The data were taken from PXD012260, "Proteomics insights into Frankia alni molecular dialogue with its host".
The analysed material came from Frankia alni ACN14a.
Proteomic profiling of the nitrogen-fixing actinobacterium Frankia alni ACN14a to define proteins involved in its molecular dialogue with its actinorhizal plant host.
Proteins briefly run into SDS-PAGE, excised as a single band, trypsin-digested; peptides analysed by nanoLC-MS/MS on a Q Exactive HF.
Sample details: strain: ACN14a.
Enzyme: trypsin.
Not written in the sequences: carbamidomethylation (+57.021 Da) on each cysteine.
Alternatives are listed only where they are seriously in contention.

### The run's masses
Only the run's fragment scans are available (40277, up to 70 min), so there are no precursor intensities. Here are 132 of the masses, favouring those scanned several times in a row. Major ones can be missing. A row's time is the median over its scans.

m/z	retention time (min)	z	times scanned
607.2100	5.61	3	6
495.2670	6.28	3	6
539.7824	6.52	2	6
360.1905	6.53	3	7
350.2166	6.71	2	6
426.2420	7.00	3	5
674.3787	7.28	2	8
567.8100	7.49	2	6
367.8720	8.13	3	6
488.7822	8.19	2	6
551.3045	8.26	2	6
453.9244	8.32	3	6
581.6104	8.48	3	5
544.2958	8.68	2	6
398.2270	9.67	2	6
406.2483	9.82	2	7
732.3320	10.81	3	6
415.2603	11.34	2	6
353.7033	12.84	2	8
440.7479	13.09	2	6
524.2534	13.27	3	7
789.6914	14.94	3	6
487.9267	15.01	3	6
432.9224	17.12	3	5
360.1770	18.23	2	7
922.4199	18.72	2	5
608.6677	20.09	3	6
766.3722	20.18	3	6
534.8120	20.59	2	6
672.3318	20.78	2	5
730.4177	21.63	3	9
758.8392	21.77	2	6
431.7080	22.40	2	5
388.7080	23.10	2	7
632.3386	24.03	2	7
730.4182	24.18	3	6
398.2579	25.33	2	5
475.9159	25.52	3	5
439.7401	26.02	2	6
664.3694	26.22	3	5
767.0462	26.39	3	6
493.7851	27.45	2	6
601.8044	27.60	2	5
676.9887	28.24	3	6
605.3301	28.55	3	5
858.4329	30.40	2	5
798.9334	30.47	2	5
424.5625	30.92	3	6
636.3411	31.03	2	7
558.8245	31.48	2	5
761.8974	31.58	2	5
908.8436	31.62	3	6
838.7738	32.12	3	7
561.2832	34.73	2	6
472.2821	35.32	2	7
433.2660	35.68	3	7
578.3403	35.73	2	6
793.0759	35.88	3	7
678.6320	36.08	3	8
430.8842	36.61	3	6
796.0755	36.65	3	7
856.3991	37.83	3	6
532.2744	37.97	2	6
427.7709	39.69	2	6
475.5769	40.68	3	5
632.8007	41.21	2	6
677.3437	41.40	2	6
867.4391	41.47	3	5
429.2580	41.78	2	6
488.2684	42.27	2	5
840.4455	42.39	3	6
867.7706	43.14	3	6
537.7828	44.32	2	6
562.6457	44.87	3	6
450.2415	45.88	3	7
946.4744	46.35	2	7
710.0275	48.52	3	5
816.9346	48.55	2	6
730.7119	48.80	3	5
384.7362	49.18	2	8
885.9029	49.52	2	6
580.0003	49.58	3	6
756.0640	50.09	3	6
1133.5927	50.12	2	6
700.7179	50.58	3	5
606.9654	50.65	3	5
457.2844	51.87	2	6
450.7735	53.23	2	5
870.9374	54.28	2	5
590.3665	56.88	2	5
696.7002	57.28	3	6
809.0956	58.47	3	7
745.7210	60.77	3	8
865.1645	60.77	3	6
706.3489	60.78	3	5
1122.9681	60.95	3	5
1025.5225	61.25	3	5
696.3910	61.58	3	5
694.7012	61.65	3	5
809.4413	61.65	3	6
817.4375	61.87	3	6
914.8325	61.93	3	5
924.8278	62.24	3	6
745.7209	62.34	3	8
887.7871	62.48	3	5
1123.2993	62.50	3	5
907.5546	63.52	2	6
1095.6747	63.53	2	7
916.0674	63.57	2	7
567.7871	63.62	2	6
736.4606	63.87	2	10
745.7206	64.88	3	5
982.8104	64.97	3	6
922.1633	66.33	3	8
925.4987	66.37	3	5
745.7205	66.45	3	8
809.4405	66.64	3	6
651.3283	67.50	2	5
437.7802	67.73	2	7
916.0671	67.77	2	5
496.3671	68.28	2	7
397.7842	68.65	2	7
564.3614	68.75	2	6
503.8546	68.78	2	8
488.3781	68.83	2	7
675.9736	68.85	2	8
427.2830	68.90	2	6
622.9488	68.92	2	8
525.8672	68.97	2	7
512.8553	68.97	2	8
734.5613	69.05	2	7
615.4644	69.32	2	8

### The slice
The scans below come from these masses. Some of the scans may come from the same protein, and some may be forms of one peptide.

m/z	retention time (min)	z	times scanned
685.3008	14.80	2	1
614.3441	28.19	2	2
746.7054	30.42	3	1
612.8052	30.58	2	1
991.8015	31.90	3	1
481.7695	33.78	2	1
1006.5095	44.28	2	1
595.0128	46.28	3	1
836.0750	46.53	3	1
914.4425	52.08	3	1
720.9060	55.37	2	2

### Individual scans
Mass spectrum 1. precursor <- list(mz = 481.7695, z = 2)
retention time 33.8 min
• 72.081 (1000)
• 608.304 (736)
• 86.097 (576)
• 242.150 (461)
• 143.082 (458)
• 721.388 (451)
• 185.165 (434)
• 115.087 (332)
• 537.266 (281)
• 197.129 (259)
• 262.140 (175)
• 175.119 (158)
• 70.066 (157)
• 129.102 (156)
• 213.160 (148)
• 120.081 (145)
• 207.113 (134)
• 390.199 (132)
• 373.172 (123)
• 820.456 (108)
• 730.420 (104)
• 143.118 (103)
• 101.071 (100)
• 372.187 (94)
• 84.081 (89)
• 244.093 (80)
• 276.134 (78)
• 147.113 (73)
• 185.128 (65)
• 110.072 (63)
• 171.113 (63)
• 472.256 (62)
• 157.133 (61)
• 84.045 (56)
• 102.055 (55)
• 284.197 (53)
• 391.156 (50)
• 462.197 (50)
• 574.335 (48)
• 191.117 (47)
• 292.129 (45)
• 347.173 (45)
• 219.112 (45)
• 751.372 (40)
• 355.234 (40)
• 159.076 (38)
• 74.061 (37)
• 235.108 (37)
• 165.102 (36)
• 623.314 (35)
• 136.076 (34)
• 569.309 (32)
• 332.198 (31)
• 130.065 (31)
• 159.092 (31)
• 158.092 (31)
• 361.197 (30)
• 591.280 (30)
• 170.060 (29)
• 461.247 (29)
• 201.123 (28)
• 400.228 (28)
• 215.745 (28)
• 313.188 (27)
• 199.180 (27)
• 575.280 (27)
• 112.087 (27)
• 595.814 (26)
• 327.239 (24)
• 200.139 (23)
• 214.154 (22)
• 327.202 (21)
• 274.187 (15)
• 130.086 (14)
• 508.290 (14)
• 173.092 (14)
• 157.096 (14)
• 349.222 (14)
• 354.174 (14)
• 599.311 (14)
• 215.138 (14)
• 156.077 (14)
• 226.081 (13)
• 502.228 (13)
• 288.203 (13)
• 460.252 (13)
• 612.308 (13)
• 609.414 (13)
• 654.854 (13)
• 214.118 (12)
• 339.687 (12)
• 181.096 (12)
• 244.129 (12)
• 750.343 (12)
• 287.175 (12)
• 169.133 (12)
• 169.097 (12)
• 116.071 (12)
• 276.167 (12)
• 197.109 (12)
Peak identities:
| m/z | ion |
|---|---|
| 147.113 | y1 +K |
| 262.140 | y2 +D |
| 390.199 | y3 +Q |
| 537.266 | y4 +F |
| 608.304 | y5 +A |
| 721.388 | y6 +I |
| 361.197 | y6++ |
| 820.456 | y7 +V |
| 143.082 | b2 +AA |
| 242.150 | b3 +V |
| 355.234 | b4 +I |
| 129.102 | y1-H2O |
| 130.086 | y1-NH3 |
| 244.129 | y2-H2O |
| 372.187 | y3-H2O |
| 373.172 | y3-NH3 |
| 591.280 | y5-NH3 |
| 115.087 | a2 |
| 214.154 | a3 |
| 327.239 | a4 |
| 143.118 | int AV-CO |
| 157.133 | int IA-CO |
| 171.113 | int AV |
| 185.128 | int IA |
| 185.165 | int VI-CO |
| 191.117 | int AF-CO |
| 213.160 | int VI |
| 219.112 | int AF |
| 244.093 | int QD |
| 276.134 | int FQ |
| 284.197 | int AVI |
| 332.198 | int IAF |
| 347.173 | int AFQ |
| 460.252 | int IAFQ |
| 462.197 | int AFQD |
| 72.081 | imm. V |
| 84.045 | imm. Q-NH3 |
| 84.081 | imm. K-NH3 |
| 86.097 | imm. L/I |
| 101.071 | imm. Q |
| 120.081 | imm. F |
Possible peptides:
1. AAVIAFQDK - 99%
From: Transglycosylase SLT domain-containing protein (FRAAL0495, Q0RTD1)

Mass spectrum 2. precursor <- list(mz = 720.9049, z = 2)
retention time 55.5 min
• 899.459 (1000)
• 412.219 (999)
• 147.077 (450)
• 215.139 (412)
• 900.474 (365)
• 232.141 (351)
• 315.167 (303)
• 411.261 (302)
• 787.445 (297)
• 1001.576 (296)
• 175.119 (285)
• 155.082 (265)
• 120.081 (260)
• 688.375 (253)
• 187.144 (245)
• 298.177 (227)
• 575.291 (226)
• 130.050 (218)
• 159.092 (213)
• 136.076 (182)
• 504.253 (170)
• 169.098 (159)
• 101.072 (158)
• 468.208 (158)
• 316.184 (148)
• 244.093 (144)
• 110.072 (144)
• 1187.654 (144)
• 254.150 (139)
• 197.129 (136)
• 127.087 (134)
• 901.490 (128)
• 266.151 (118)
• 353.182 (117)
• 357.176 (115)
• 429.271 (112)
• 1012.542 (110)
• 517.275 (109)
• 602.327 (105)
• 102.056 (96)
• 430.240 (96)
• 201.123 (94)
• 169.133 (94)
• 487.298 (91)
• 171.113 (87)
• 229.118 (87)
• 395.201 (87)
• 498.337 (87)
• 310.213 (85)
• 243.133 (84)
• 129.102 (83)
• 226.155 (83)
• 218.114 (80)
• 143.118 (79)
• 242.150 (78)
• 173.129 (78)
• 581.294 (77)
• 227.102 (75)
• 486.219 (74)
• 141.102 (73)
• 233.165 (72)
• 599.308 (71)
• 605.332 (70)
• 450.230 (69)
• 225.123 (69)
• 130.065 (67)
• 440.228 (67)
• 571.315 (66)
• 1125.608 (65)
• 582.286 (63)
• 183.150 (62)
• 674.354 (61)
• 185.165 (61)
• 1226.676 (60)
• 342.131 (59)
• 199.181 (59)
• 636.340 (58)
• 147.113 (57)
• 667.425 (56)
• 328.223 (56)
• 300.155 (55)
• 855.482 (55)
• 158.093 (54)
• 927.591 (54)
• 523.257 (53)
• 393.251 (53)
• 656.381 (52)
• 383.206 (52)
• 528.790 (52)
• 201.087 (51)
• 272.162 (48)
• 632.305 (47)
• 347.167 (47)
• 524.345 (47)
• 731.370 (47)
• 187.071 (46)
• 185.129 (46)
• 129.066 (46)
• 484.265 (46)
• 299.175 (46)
Peak identities:
| m/z | ion |
|---|---|
| 175.119 | y1 +R |
| 504.253 | y6 |
| 575.291 | y7 +A |
| 688.375 | y8 +L |
| 787.445 | y9 +V |
| 1001.576 | y11 +TI |
| 1187.654 | y12 +W |
| 155.082 | b2 +GP |
| 254.150 | b3 +V |
| 440.228 | b4 +W |
| 158.093 | y1-NH3 |
| 127.087 | a2 |
| 226.155 | a3 |
| 159.092 | imm. W |
Possible peptides:
1. GPVWTIVLAGGGGTR - 99%
From: 2-C-methyl-D-erythritol 4-phosphate cytidylyltransferase (FRAAL6243, Q0RCF9)

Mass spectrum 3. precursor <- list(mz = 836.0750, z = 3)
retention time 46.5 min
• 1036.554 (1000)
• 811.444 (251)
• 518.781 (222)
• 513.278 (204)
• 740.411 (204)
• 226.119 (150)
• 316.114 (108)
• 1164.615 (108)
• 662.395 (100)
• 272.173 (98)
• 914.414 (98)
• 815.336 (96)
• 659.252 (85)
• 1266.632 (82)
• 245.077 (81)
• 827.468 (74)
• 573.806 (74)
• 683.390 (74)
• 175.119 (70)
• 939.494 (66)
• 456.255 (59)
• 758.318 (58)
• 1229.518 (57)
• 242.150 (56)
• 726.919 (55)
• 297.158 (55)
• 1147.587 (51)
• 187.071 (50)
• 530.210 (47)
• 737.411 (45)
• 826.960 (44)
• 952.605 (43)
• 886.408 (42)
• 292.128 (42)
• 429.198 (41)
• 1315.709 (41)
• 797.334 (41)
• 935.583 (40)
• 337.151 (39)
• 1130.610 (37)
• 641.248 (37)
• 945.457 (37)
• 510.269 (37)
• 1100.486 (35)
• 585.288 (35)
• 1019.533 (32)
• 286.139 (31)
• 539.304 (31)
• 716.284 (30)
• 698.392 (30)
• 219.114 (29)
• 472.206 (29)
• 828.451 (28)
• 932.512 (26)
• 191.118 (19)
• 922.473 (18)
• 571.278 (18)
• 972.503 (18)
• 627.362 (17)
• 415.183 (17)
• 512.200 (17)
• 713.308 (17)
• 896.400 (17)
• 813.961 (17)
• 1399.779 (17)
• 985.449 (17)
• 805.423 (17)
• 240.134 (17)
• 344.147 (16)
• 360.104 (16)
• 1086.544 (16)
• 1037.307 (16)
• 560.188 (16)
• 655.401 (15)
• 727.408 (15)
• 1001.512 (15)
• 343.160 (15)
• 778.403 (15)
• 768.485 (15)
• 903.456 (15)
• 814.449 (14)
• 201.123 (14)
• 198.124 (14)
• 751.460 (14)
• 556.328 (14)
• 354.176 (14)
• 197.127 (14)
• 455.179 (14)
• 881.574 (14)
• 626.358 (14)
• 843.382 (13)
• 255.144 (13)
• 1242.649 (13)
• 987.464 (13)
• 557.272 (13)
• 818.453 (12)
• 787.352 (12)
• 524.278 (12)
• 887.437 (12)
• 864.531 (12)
Peak identities:
| m/z | ion |
|---|---|
| 175.119 | y1 +R |
| 272.173 | y2 +P |
| 456.255 | y4 +PS |
| 513.278 | y5 +G |
| 626.358 | y6 +I |
| 683.390 | y7 +G |
| 740.411 | y8 +G |
| 811.444 | y9 +A |
| 939.494 | y10 +Q |
| 1036.554 | y11 +P |
| 518.781 | y11++ |
| 1164.615 | y12 +Q |
| 286.139 | b3 +VAD |
| 415.183 | b4 +E |
| 530.210 | b5 +D |
| 659.252 | b6 +E |
| 758.318 | b7 +V |
| 815.336 | b8 +G |
| 914.414 | b9 +V |
| 985.449 | b10 +A |
| 1100.486 | b11 +D |
| 1229.518 | b12 +E |
| 255.144 | y2-NH3 |
| 922.473 | y10-NH3 |
| 1019.533 | y11-NH3 |
| 510.269 | y11-NH3++ |
| 1147.587 | y12-NH3 |
| 573.806 | y12-H2O++ |
| 512.200 | b5-H2O |
| 641.248 | b6-H2O |
| 797.334 | b8-H2O |
| 896.400 | b9-H2O |
| 787.352 | a8 |
| 187.071 | int AD |
| 198.124 | int QP-CO |
| 226.119 | int QP |
| 242.150 | int IQ |
| 245.077 | int DE |
| 297.158 | int PQA |
| 316.114 | int ADE |
| 343.160 | int GVAD |
| 344.147 | int DEV |
| 354.176 | int QPQ |
| 360.104 | int DED |
| 429.198 | int ADEI |
Possible peptides:
1. VADEDEVGVADEIQPQAGGIGPSPR - 99%
From: 2-C-methyl-D-erythritol 4-phosphate cytidylyltransferase (FRAAL6243, Q0RCF9)
Likely co-fragmented peptide: AFEGTNVALLVGARPR (2+, m/z 835.97): b2 219.114, y5 556.328, y6 655.401, y7 768.485, y8 881.574, b9 903.456, y9 952.605, b14 1399.779

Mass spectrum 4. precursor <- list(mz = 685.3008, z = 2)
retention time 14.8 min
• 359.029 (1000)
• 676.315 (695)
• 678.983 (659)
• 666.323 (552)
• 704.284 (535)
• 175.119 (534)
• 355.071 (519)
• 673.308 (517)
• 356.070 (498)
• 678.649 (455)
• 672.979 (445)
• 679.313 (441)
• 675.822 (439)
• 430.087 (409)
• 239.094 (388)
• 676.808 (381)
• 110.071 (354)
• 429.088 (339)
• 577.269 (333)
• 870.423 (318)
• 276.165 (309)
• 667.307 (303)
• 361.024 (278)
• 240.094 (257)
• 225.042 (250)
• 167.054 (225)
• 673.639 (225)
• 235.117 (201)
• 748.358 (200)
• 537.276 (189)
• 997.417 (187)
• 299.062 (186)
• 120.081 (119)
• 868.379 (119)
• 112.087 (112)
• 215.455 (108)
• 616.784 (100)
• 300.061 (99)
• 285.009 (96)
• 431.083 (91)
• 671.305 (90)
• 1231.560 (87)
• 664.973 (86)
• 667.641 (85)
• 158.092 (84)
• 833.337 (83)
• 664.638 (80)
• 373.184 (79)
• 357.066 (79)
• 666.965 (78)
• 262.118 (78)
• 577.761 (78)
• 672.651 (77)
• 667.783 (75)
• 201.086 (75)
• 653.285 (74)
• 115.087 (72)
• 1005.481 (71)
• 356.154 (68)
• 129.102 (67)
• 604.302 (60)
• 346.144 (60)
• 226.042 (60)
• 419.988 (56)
Peak identities:
| m/z | ion |
|---|---|
| 175.119 | y1 +R |
| 537.276 | y5 |
| 666.323 | y6 +E |
| 868.379 | y8 +SD |
| 997.417 | y9 +E |
| 577.269 | y10++ +R |
| 373.184 | b3 +SER |
| 704.284 | b6 +ESD |
| 833.337 | b7 +E |
| 158.092 | y1-NH3 |
| 356.154 | b3-NH3 |
| 112.087 | imm. R-NH3 |
| 120.081 | imm. F |
Possible peptides:
1. SERESDEFGTGR - 99%
From: 2-C-methyl-D-erythritol 4-phosphate cytidylyltransferase (FRAAL6243, Q0RCF9)

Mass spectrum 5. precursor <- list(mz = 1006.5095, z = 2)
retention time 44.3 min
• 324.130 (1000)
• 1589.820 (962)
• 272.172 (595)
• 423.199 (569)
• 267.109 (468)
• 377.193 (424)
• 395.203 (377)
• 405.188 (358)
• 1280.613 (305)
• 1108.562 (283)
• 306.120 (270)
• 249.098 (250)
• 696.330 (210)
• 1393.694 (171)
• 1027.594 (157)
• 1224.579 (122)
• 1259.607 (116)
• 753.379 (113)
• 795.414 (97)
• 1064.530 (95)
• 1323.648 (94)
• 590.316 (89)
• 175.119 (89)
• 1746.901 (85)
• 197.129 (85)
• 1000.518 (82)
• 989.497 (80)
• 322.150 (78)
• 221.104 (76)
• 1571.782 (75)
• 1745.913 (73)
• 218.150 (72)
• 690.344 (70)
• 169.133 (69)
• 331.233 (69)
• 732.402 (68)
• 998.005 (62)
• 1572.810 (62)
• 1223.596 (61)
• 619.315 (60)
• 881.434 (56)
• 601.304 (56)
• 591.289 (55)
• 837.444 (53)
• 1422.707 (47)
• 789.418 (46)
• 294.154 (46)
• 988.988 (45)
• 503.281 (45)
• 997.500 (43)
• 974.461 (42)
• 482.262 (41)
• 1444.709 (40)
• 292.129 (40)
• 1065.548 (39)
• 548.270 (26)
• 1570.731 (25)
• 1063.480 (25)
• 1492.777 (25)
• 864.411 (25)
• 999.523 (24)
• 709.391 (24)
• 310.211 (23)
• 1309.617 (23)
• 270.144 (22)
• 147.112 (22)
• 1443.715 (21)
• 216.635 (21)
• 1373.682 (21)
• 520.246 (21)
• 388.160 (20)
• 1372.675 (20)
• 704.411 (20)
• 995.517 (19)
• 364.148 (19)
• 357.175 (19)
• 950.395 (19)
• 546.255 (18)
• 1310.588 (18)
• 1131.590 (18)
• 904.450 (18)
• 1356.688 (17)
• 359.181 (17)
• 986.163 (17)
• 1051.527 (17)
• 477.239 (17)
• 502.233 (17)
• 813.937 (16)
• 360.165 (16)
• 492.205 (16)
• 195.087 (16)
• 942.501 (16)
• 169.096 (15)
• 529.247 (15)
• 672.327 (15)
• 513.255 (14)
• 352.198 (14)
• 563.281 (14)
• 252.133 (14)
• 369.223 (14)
Peak identities:
| m/z | ion |
|---|---|
| 147.112 | y1 +K |
| 218.150 | y2 +A |
| 331.233 | y3 +I |
| 503.281 | y5 +GD |
| 590.316 | y6 +S |
| 753.379 | y7 +Y |
| 881.434 | y8 +Q |
| 1051.527 | y10 +GL |
| 1108.562 | y11 +G |
| 1223.596 | y12 +D |
| 1280.613 | y13 +G |
| 1393.694 | y14 +I |
| 1492.777 | y15 +V |
| 1589.820 | y16 +P |
| 795.414 | y16++ |
| 1745.913 | y18 +GV |
| 267.109 | b2 +EH |
| 324.130 | b3 +G |
| 423.199 | b4 +V |
| 520.246 | b5 +P |
| 619.315 | b6 +V |
| 732.402 | b7 +I |
| 789.418 | b8 +G |
| 904.450 | b9 +D |
| 1131.590 | b12 +GGL |
| 1422.707 | b14 +QY |
| 864.411 | y8-NH3 |
| 1571.782 | y16-H2O |
| 1572.810 | y16-NH3 |
| 249.098 | b2-H2O |
| 306.120 | b3-H2O |
| 405.188 | b4-H2O |
| 502.233 | b5-H2O |
| 601.304 | b6-H2O |
| 395.203 | a4 |
| 704.411 | a7 |
| 997.500 | precursor-H2O++ |
| 998.005 | precursor-NH3++ |
| 169.133 | int VP-CO |
| 195.087 | int HG |
| 197.129 | int VP |
| 292.129 | int QY |
| 294.154 | int HGV |
| 310.211 | int PVI |
| 357.175 | int GDIA |
| 482.262 | int PVIGD |
Possible peptides:
1. EHGVPVIGDGGLQYSGDIAK - 99%
From: Inosine-5'-monophosphate dehydrogenase (guaB, Q0RRL5)

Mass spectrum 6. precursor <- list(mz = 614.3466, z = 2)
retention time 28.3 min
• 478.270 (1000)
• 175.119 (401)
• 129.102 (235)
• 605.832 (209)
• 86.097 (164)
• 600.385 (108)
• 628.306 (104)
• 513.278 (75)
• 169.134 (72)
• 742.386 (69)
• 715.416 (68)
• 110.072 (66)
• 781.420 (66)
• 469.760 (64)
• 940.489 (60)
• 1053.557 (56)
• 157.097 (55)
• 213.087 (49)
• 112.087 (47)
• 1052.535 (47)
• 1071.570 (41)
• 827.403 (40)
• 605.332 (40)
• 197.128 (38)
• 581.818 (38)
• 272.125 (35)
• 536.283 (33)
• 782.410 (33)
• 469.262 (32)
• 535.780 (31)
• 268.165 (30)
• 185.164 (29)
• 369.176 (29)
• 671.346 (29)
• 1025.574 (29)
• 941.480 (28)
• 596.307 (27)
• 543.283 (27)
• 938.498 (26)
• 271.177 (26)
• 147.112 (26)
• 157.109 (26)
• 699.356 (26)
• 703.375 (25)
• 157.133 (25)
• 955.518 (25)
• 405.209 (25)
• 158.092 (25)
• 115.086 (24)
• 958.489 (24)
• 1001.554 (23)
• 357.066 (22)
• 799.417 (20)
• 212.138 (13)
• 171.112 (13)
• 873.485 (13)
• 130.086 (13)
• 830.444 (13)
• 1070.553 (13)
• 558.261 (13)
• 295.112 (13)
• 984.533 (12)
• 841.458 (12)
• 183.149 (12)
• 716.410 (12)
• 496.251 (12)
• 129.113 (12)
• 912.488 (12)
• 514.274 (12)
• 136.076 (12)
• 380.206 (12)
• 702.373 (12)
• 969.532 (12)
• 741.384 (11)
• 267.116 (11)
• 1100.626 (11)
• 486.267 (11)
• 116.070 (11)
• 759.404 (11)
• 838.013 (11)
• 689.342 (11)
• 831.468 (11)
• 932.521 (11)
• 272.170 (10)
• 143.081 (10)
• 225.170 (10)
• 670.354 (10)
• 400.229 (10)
Peak identities:
| m/z | ion |
|---|---|
| 175.119 | y1 +R |
| 600.385 | y5 |
| 715.416 | y6 +D |
| 830.444 | y7 +D |
| 958.489 | y8 +Q |
| 1071.570 | y9 +L |
| 536.283 | y9++ |
| 513.278 | b4 |
| 628.306 | b5 +D |
| 827.403 | b7 +AQ |
| 940.489 | b8 +L |
| 1053.557 | b9 +I |
| 157.109 | y1-H2O |
| 158.092 | y1-NH3 |
| 271.177 | y2-NH3 |
| 941.480 | y8-NH3 |
| 496.251 | b4-NH3 |
| 129.113 | a1 |
| 912.488 | a8 |
| 1025.574 | a9 |
| 605.332 | precursor-H2O++ |
| 605.832 | precursor-NH3++ |
| 86.097 | imm. L/I |
| 112.087 | imm. R-NH3 |
Possible peptides:
1. RLQDDAQLIR - 99%
From: Inosine-5'-monophosphate dehydrogenase (guaB, Q0RRL5)
Likely co-fragmented peptide: GVDPVALERDR (2+, m/z 613.83): b2 157.097, b3 272.125, b4 369.176, b10 1052.535, y9 1070.553

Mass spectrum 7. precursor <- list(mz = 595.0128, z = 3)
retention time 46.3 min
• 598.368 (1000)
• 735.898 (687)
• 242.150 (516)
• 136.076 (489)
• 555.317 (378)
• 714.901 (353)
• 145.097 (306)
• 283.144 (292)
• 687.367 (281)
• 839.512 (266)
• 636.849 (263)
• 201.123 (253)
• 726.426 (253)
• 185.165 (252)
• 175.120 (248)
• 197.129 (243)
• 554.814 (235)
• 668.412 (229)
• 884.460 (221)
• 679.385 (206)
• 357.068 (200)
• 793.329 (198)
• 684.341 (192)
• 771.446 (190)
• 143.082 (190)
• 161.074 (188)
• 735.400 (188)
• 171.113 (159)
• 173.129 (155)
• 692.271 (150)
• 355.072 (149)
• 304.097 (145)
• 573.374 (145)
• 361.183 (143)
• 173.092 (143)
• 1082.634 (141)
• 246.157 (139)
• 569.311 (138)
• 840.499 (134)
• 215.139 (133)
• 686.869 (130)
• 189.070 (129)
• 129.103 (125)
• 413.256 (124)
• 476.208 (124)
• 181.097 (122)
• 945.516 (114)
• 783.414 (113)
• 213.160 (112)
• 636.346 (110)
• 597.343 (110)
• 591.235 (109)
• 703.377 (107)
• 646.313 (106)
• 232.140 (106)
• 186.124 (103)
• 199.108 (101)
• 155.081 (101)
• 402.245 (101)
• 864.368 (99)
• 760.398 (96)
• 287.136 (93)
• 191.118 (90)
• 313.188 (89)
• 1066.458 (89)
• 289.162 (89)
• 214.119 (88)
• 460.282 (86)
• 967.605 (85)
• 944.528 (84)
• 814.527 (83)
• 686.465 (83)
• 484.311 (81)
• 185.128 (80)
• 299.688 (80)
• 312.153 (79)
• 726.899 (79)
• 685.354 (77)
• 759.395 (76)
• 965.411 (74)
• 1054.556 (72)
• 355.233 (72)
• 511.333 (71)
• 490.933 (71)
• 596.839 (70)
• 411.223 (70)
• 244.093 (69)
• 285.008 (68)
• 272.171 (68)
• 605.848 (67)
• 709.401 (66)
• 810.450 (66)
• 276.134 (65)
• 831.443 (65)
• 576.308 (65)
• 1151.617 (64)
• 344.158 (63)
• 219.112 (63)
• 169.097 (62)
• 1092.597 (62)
Compared with scan 1, this peptide measures about 820.49 Da heavier. Shared peaks include that scan's b2, b3 and b4. Moved by the same mass, divided by the ion's charge: that scan's y1 to 967.605 (y8 here), y2 to 1082.634 (y9 here), y6++ to 771.446 (y13++ here).
Peak identities:
| m/z | ion |
|---|---|
| 175.120 | y1 +R |
| 289.162 | y2 +N |
| 402.245 | y3 +I |
| 598.368 | y5 +PV |
| 299.688 | y5++ |
| 726.426 | y6 +Q |
| 839.512 | y7 +L |
| 967.605 | y8 +K |
| 484.311 | y8++ |
| 1082.634 | y9 +D |
| 605.848 | y10++ +Q |
| 679.385 | y11++ +F |
| 714.901 | y12++ +A |
| 771.446 | y13++ +I |
| 143.082 | b2 +AA |
| 242.150 | b3 +V |
| 355.233 | b4 +I |
| 944.528 | b9 |
| 709.401 | y6-NH3 |
| 596.839 | y10-H2O++ |
| 597.343 | y10-NH3++ |
Possible peptides:
1. AAVIAFQDKLQPVINR - 99%
From: Transglycosylase SLT domain-containing protein (FRAAL0495, Q0RTD1)
Likely co-fragmented peptide: GMDITVVTTATTDDEGR (3+, m/z 594.61): b2 189.070, y2 232.140, b3 304.097, y3 361.183, y4 476.208, y5 591.235, y7 793.329, y8 864.368

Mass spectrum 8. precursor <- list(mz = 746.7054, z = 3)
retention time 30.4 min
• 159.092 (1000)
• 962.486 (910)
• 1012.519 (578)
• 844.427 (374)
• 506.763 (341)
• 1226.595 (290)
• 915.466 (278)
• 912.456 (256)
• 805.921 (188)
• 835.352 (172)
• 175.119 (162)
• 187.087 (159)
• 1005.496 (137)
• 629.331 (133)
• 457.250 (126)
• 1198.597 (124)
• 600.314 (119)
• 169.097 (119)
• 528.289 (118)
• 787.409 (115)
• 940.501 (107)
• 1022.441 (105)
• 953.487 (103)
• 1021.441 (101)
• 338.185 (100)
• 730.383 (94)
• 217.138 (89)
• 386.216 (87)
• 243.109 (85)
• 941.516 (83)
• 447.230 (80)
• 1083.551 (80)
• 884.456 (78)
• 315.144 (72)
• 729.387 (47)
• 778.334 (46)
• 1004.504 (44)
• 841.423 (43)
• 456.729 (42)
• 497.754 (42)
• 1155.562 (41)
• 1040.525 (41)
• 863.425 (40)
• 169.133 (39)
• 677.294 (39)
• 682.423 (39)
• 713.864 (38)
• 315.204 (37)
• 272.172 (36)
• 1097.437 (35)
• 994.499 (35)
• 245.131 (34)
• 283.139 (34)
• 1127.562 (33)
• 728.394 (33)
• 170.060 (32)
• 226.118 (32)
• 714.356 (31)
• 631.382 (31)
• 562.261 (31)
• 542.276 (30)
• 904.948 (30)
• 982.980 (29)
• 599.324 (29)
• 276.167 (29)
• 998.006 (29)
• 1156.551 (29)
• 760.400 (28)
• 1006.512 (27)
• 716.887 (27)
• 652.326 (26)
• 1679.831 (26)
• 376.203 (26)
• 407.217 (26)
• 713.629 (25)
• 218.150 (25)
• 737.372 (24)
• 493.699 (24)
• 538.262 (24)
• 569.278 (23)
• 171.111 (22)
Peak identities:
| m/z | ion |
|---|---|
| 175.119 | y1 +R |
| 386.216 | y4 +GPG |
| 457.250 | y5 +A |
| 528.289 | y6 +A |
| 629.331 | y7 +T |
| 730.383 | y8 +T |
| 787.409 | y9 +G |
| 844.427 | y10 +G |
| 915.466 | y11 +A |
| 1012.519 | y12 +P |
| 506.763 | y12++ |
| 1083.551 | y13 +A |
| 542.276 | y13++ |
| 805.921 | y19++ |
| 863.425 | y20++ +D |
| 962.486 | y22++ +PT |
| 315.144 | b3 +GAW |
| 1155.562 | b12 |
| 1226.595 | b13 +A |
| 994.499 | y12-H2O |
| 497.754 | y12-H2O++ |
| 904.948 | y21-H2O++ |
| 953.487 | y22-H2O++ |
| 569.278 | b12-H2O++ |
| 1127.562 | a12 |
| 1198.597 | a13 |
| 169.097 | int AP |
| 171.111 | int VA |
| 226.118 | int PAG |
| 283.139 | int PAGG |
| 159.092 | imm. W |
Possible peptides:
1. GAWPTDGRGGTVAPAGGTTAAGPGR - 99%
From: Transglycosylase SLT domain-containing protein (FRAAL0495, Q0RTD1)

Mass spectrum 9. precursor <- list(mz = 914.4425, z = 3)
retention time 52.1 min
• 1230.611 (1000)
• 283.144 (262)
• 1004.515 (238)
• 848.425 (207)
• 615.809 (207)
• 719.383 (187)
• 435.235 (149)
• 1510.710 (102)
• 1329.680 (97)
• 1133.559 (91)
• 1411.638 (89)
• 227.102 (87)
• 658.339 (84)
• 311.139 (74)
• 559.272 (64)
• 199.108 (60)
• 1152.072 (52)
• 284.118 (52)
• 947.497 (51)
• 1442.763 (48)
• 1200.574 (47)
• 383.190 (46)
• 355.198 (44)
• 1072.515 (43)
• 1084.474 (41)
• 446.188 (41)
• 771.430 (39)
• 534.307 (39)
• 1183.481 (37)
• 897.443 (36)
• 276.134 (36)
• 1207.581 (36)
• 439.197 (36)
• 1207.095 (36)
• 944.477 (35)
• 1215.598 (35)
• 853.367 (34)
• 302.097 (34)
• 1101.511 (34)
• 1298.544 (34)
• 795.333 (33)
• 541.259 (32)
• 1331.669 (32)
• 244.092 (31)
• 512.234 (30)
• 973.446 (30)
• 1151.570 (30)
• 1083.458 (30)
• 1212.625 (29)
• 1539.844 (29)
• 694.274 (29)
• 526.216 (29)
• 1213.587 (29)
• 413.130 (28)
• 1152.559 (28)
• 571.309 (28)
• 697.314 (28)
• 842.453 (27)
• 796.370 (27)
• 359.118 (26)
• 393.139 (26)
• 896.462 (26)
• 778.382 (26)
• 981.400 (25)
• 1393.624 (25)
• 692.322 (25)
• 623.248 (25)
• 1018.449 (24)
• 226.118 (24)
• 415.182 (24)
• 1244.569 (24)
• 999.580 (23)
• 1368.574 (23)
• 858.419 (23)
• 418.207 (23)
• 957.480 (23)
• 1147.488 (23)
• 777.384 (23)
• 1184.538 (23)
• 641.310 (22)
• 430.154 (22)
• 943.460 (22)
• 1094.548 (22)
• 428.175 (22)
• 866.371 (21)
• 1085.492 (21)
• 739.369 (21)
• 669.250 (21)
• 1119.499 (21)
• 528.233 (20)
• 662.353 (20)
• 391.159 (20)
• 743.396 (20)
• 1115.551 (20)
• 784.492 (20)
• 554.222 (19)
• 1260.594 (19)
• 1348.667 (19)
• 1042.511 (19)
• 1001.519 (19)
Peak identities:
| m/z | ion |
|---|---|
| 435.235 | y3 +PYR |
| 534.307 | y4 +V |
| 719.383 | y6 +GQ |
| 848.425 | y7 +E |
| 947.497 | y8 +V |
| 1004.515 | y9 +G |
| 1133.559 | y10 +E |
| 1230.611 | y11 +P |
| 615.809 | y11++ |
| 1329.680 | y12 +V |
| 1442.763 | y13 +L |
| 944.477 | y17++ |
| 1151.570 | y21++ |
| 1215.598 | y22++ +Q |
| 311.139 | b2 +YF |
| 439.197 | b3 +Q |
| 554.222 | b4 +D |
| 669.250 | b5 +D |
| 853.367 | b7 +AL |
| 1298.544 | b11 |
| 1411.638 | b12 +L |
| 1510.710 | b13 +V |
| 418.207 | y3-NH3 |
| 1115.551 | y10-H2O |
| 1213.587 | y11-NH3 |
| 1393.624 | b12-H2O |
| 697.314 | b12-H2O++ |
| 283.144 | a2 |
| 199.108 | int PE-CO |
| 227.102 | int PE |
| 244.092 | int QD |
| 276.134 | int FQ |
| 302.097 | int DDA |
| 359.118 | int QDD |
| 383.190 | int VPEG |
| 391.159 | int FQD |
| 415.182 | int DDAL |
| 430.154 | int QDDA |
| 446.188 | int SDDK |
| 512.234 | int PEGVE |
| 1152.072 | y21++ isotope |
Possible peptides:
1. YFQDDALSDDKLVPEGVEGQVPYR with an M+1 precursor - 99%
From: Inosine-5'-monophosphate dehydrogenase (guaB, Q0RRL5)

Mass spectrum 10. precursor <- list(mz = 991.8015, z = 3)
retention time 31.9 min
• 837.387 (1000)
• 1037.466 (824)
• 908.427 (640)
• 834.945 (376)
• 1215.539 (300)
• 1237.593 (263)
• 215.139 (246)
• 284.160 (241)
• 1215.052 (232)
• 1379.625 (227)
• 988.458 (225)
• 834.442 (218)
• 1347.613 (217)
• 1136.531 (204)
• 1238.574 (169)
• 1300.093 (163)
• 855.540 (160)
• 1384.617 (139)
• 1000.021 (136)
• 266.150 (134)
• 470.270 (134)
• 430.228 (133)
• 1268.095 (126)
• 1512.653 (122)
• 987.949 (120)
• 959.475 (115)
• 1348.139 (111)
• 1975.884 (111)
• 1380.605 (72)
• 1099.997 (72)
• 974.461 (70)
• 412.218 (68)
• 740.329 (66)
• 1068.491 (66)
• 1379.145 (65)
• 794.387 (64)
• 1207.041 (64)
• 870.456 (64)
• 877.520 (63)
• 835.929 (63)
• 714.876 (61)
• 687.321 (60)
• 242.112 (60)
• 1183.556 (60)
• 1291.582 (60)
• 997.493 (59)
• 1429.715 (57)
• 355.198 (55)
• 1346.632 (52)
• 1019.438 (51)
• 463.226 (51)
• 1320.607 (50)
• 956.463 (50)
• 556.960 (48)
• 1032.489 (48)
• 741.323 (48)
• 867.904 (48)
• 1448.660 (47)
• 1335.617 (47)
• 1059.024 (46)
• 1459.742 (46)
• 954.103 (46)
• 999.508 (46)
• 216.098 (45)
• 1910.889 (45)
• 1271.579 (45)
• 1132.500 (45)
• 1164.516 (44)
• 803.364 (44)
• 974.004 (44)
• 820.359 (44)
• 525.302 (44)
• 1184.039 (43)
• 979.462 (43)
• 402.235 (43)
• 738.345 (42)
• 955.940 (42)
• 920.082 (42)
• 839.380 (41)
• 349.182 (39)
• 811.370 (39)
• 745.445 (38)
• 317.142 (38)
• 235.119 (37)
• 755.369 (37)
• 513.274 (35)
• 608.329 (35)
Peak identities:
| m/z | ion |
|---|---|
| 349.182 | y3 +SSR |
| 463.226 | y4 +N |
| 740.329 | y6 +NY |
| 837.387 | y7 +P |
| 908.427 | y8 +A |
| 1037.466 | y9 +E |
| 1136.531 | y10 +V |
| 1237.593 | y11 +T |
| 1384.617 | y12 +M[+15.9949] |
| 1512.653 | y13 +Q |
| 987.949 | y17++ |
| 1099.997 | y19++ +SH |
| 1164.516 | y20++ +E |
| 1215.052 | y21++ +T |
| 1271.579 | y22++ +L |
| 1300.093 | y23++ +G |
| 1335.617 | y24++ +A |
| 1379.145 | y25++ +S |
| 215.139 | b2 +IT |
| 430.228 | b5 +SAG |
| 997.493 | b10 |
| 1346.632 | b13 +PHD |
| 794.387 | b15++ +IQ |
| 867.904 | b16++ +M[+15.9949] |
| 1032.489 | b19++ +TVE |
| 820.359 | y7-NH3 |
| 1019.438 | y9-H2O |
| 1910.889 | y17-CH4SO |
| 1268.095 | y23-CH4SO++ |
| 1291.582 | y23-NH3++ |
| 284.160 | b3-H2O |
| 355.198 | b4-H2O |
| 412.218 | b5-H2O |
| 525.302 | b6-H2O |
| 402.235 | a5 |
| 216.098 | int SAG |
| 235.119 | int HP |
| 988.458 | y17++ isotope |
Possible peptides:
1. ITSAGLTESHPHDIQM[+15.9949]TVEAPNYNSSR with an M+2 precursor - 99%
From: Inosine-5'-monophosphate dehydrogenase (guaB, Q0RRL5)

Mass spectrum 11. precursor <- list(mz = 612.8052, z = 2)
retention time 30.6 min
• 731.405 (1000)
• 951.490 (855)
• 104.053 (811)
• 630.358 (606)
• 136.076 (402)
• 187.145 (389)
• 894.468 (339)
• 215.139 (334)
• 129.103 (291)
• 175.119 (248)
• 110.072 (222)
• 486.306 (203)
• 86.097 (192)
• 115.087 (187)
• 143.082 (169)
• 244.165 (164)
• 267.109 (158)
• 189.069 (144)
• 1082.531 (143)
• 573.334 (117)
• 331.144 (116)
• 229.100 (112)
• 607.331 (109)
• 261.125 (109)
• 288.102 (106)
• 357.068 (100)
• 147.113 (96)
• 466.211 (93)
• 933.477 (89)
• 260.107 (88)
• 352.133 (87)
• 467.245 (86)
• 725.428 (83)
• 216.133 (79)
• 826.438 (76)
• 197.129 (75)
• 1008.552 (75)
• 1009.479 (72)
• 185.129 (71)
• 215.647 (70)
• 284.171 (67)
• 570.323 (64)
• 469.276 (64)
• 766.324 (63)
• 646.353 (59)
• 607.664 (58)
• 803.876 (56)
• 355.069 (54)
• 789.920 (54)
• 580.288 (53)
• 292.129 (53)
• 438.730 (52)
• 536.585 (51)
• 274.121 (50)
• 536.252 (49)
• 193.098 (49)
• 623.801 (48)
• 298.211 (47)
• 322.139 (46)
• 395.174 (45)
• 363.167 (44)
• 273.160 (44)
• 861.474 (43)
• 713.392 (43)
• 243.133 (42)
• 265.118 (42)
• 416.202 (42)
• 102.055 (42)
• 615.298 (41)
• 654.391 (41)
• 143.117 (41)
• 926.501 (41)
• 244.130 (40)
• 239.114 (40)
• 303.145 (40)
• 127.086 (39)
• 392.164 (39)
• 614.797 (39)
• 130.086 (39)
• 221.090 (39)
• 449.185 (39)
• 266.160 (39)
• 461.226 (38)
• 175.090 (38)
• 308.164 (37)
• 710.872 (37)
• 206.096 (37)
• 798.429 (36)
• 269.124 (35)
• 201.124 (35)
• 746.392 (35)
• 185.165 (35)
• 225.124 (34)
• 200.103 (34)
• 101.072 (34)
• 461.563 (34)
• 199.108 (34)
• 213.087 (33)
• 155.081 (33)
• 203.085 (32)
Peak identities:
| m/z | ion |
|---|---|
| 175.119 | y1 +R |
| 486.306 | y4 +PTI |
| 573.334 | y5 +S |
| 630.358 | y6 +G |
| 731.405 | y7 +T |
| 894.468 | y8 +Y |
| 951.490 | y9 +G |
| 1082.531 | y10 +M |
| 143.082 | b2 +AA |
| 274.121 | b3 +M |
| 331.144 | b4 +G |
| 469.276 | y4-NH3 |
| 713.392 | y7-H2O |
| 438.730 | y8-H2O++ |
| 933.477 | y9-H2O |
| 467.245 | y9-H2O++ |
| 115.087 | a2 |
| 175.090 | int AM-CO |
| 187.145 | int TI-CO |
| 189.069 | int MG |
| 193.098 | int GY-CO |
| 197.129 | int TI-H2O |
| 199.108 | int PT |
| 203.085 | int AM |
| 215.139 | int TI |
| 221.090 | int GY |
| 260.107 | int AMG |
| 265.118 | int YT |
| 322.139 | int GYT |
| 352.133 | int MGY |
| 86.097 | imm. L/I |
| 104.053 | imm. M |
| 136.076 | imm. Y |
Possible peptides:
1. AAMGYTGSPTIR - 99%
From: Inosine-5'-monophosphate dehydrogenase (guaB, Q0RRL5)

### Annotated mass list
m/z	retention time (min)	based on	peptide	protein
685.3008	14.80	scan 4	SERESDEFGTGR	2-C-methyl-D-erythritol 4-phosphate cytidylyltransferase (Q0RCF9)
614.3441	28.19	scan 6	RLQDDAQLIR	guaB
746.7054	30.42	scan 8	GAWPTDGRGGTVAPAGGTTAAGPGR	Transglycosylase SLT domain-containing protein (Q0RTD1)
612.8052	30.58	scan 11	AAMGYTGSPTIR	guaB
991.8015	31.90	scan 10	ITSAGLTESHPHDIQM[+15.9949]TVEAPNYNSSR with an M+2 precursor	guaB
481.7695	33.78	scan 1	AAVIAFQDK	Transglycosylase SLT domain-containing protein (Q0RTD1)
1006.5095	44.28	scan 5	EHGVPVIGDGGLQYSGDIAK	guaB
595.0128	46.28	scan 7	AAVIAFQDKLQPVINR	Transglycosylase SLT domain-containing protein (Q0RTD1)
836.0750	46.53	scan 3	VADEDEVGVADEIQPQAGGIGPSPR	2-C-methyl-D-erythritol 4-phosphate cytidylyltransferase (Q0RCF9)
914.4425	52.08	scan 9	YFQDDALSDDKLVPEGVEGQVPYR with an M+1 precursor	guaB
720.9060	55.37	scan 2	GPVWTIVLAGGGGTR	2-C-methyl-D-erythritol 4-phosphate cytidylyltransferase (Q0RCF9)

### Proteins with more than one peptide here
- Scans 1, 7 and 8: 3 peptides of Transglycosylase SLT domain-containing protein (FRAAL0495, Q0RTD1). These scans cover residues 12-36 and 91-106 of its 262 residues.
- Scans 2, 3 and 4: 3 peptides of 2-C-methyl-D-erythritol 4-phosphate cytidylyltransferase (FRAAL6243, Q0RCF9). These scans cover residues 25-39, 164-188 and 268-279 of its 284 residues.
- Scans 5, 6, 9, 10 and 11: 5 peptides of Inosine-5'-monophosphate dehydrogenase (guaB, Q0RRL5). These scans cover residues 345-364, 423-446 and 462-510 of its 510 residues.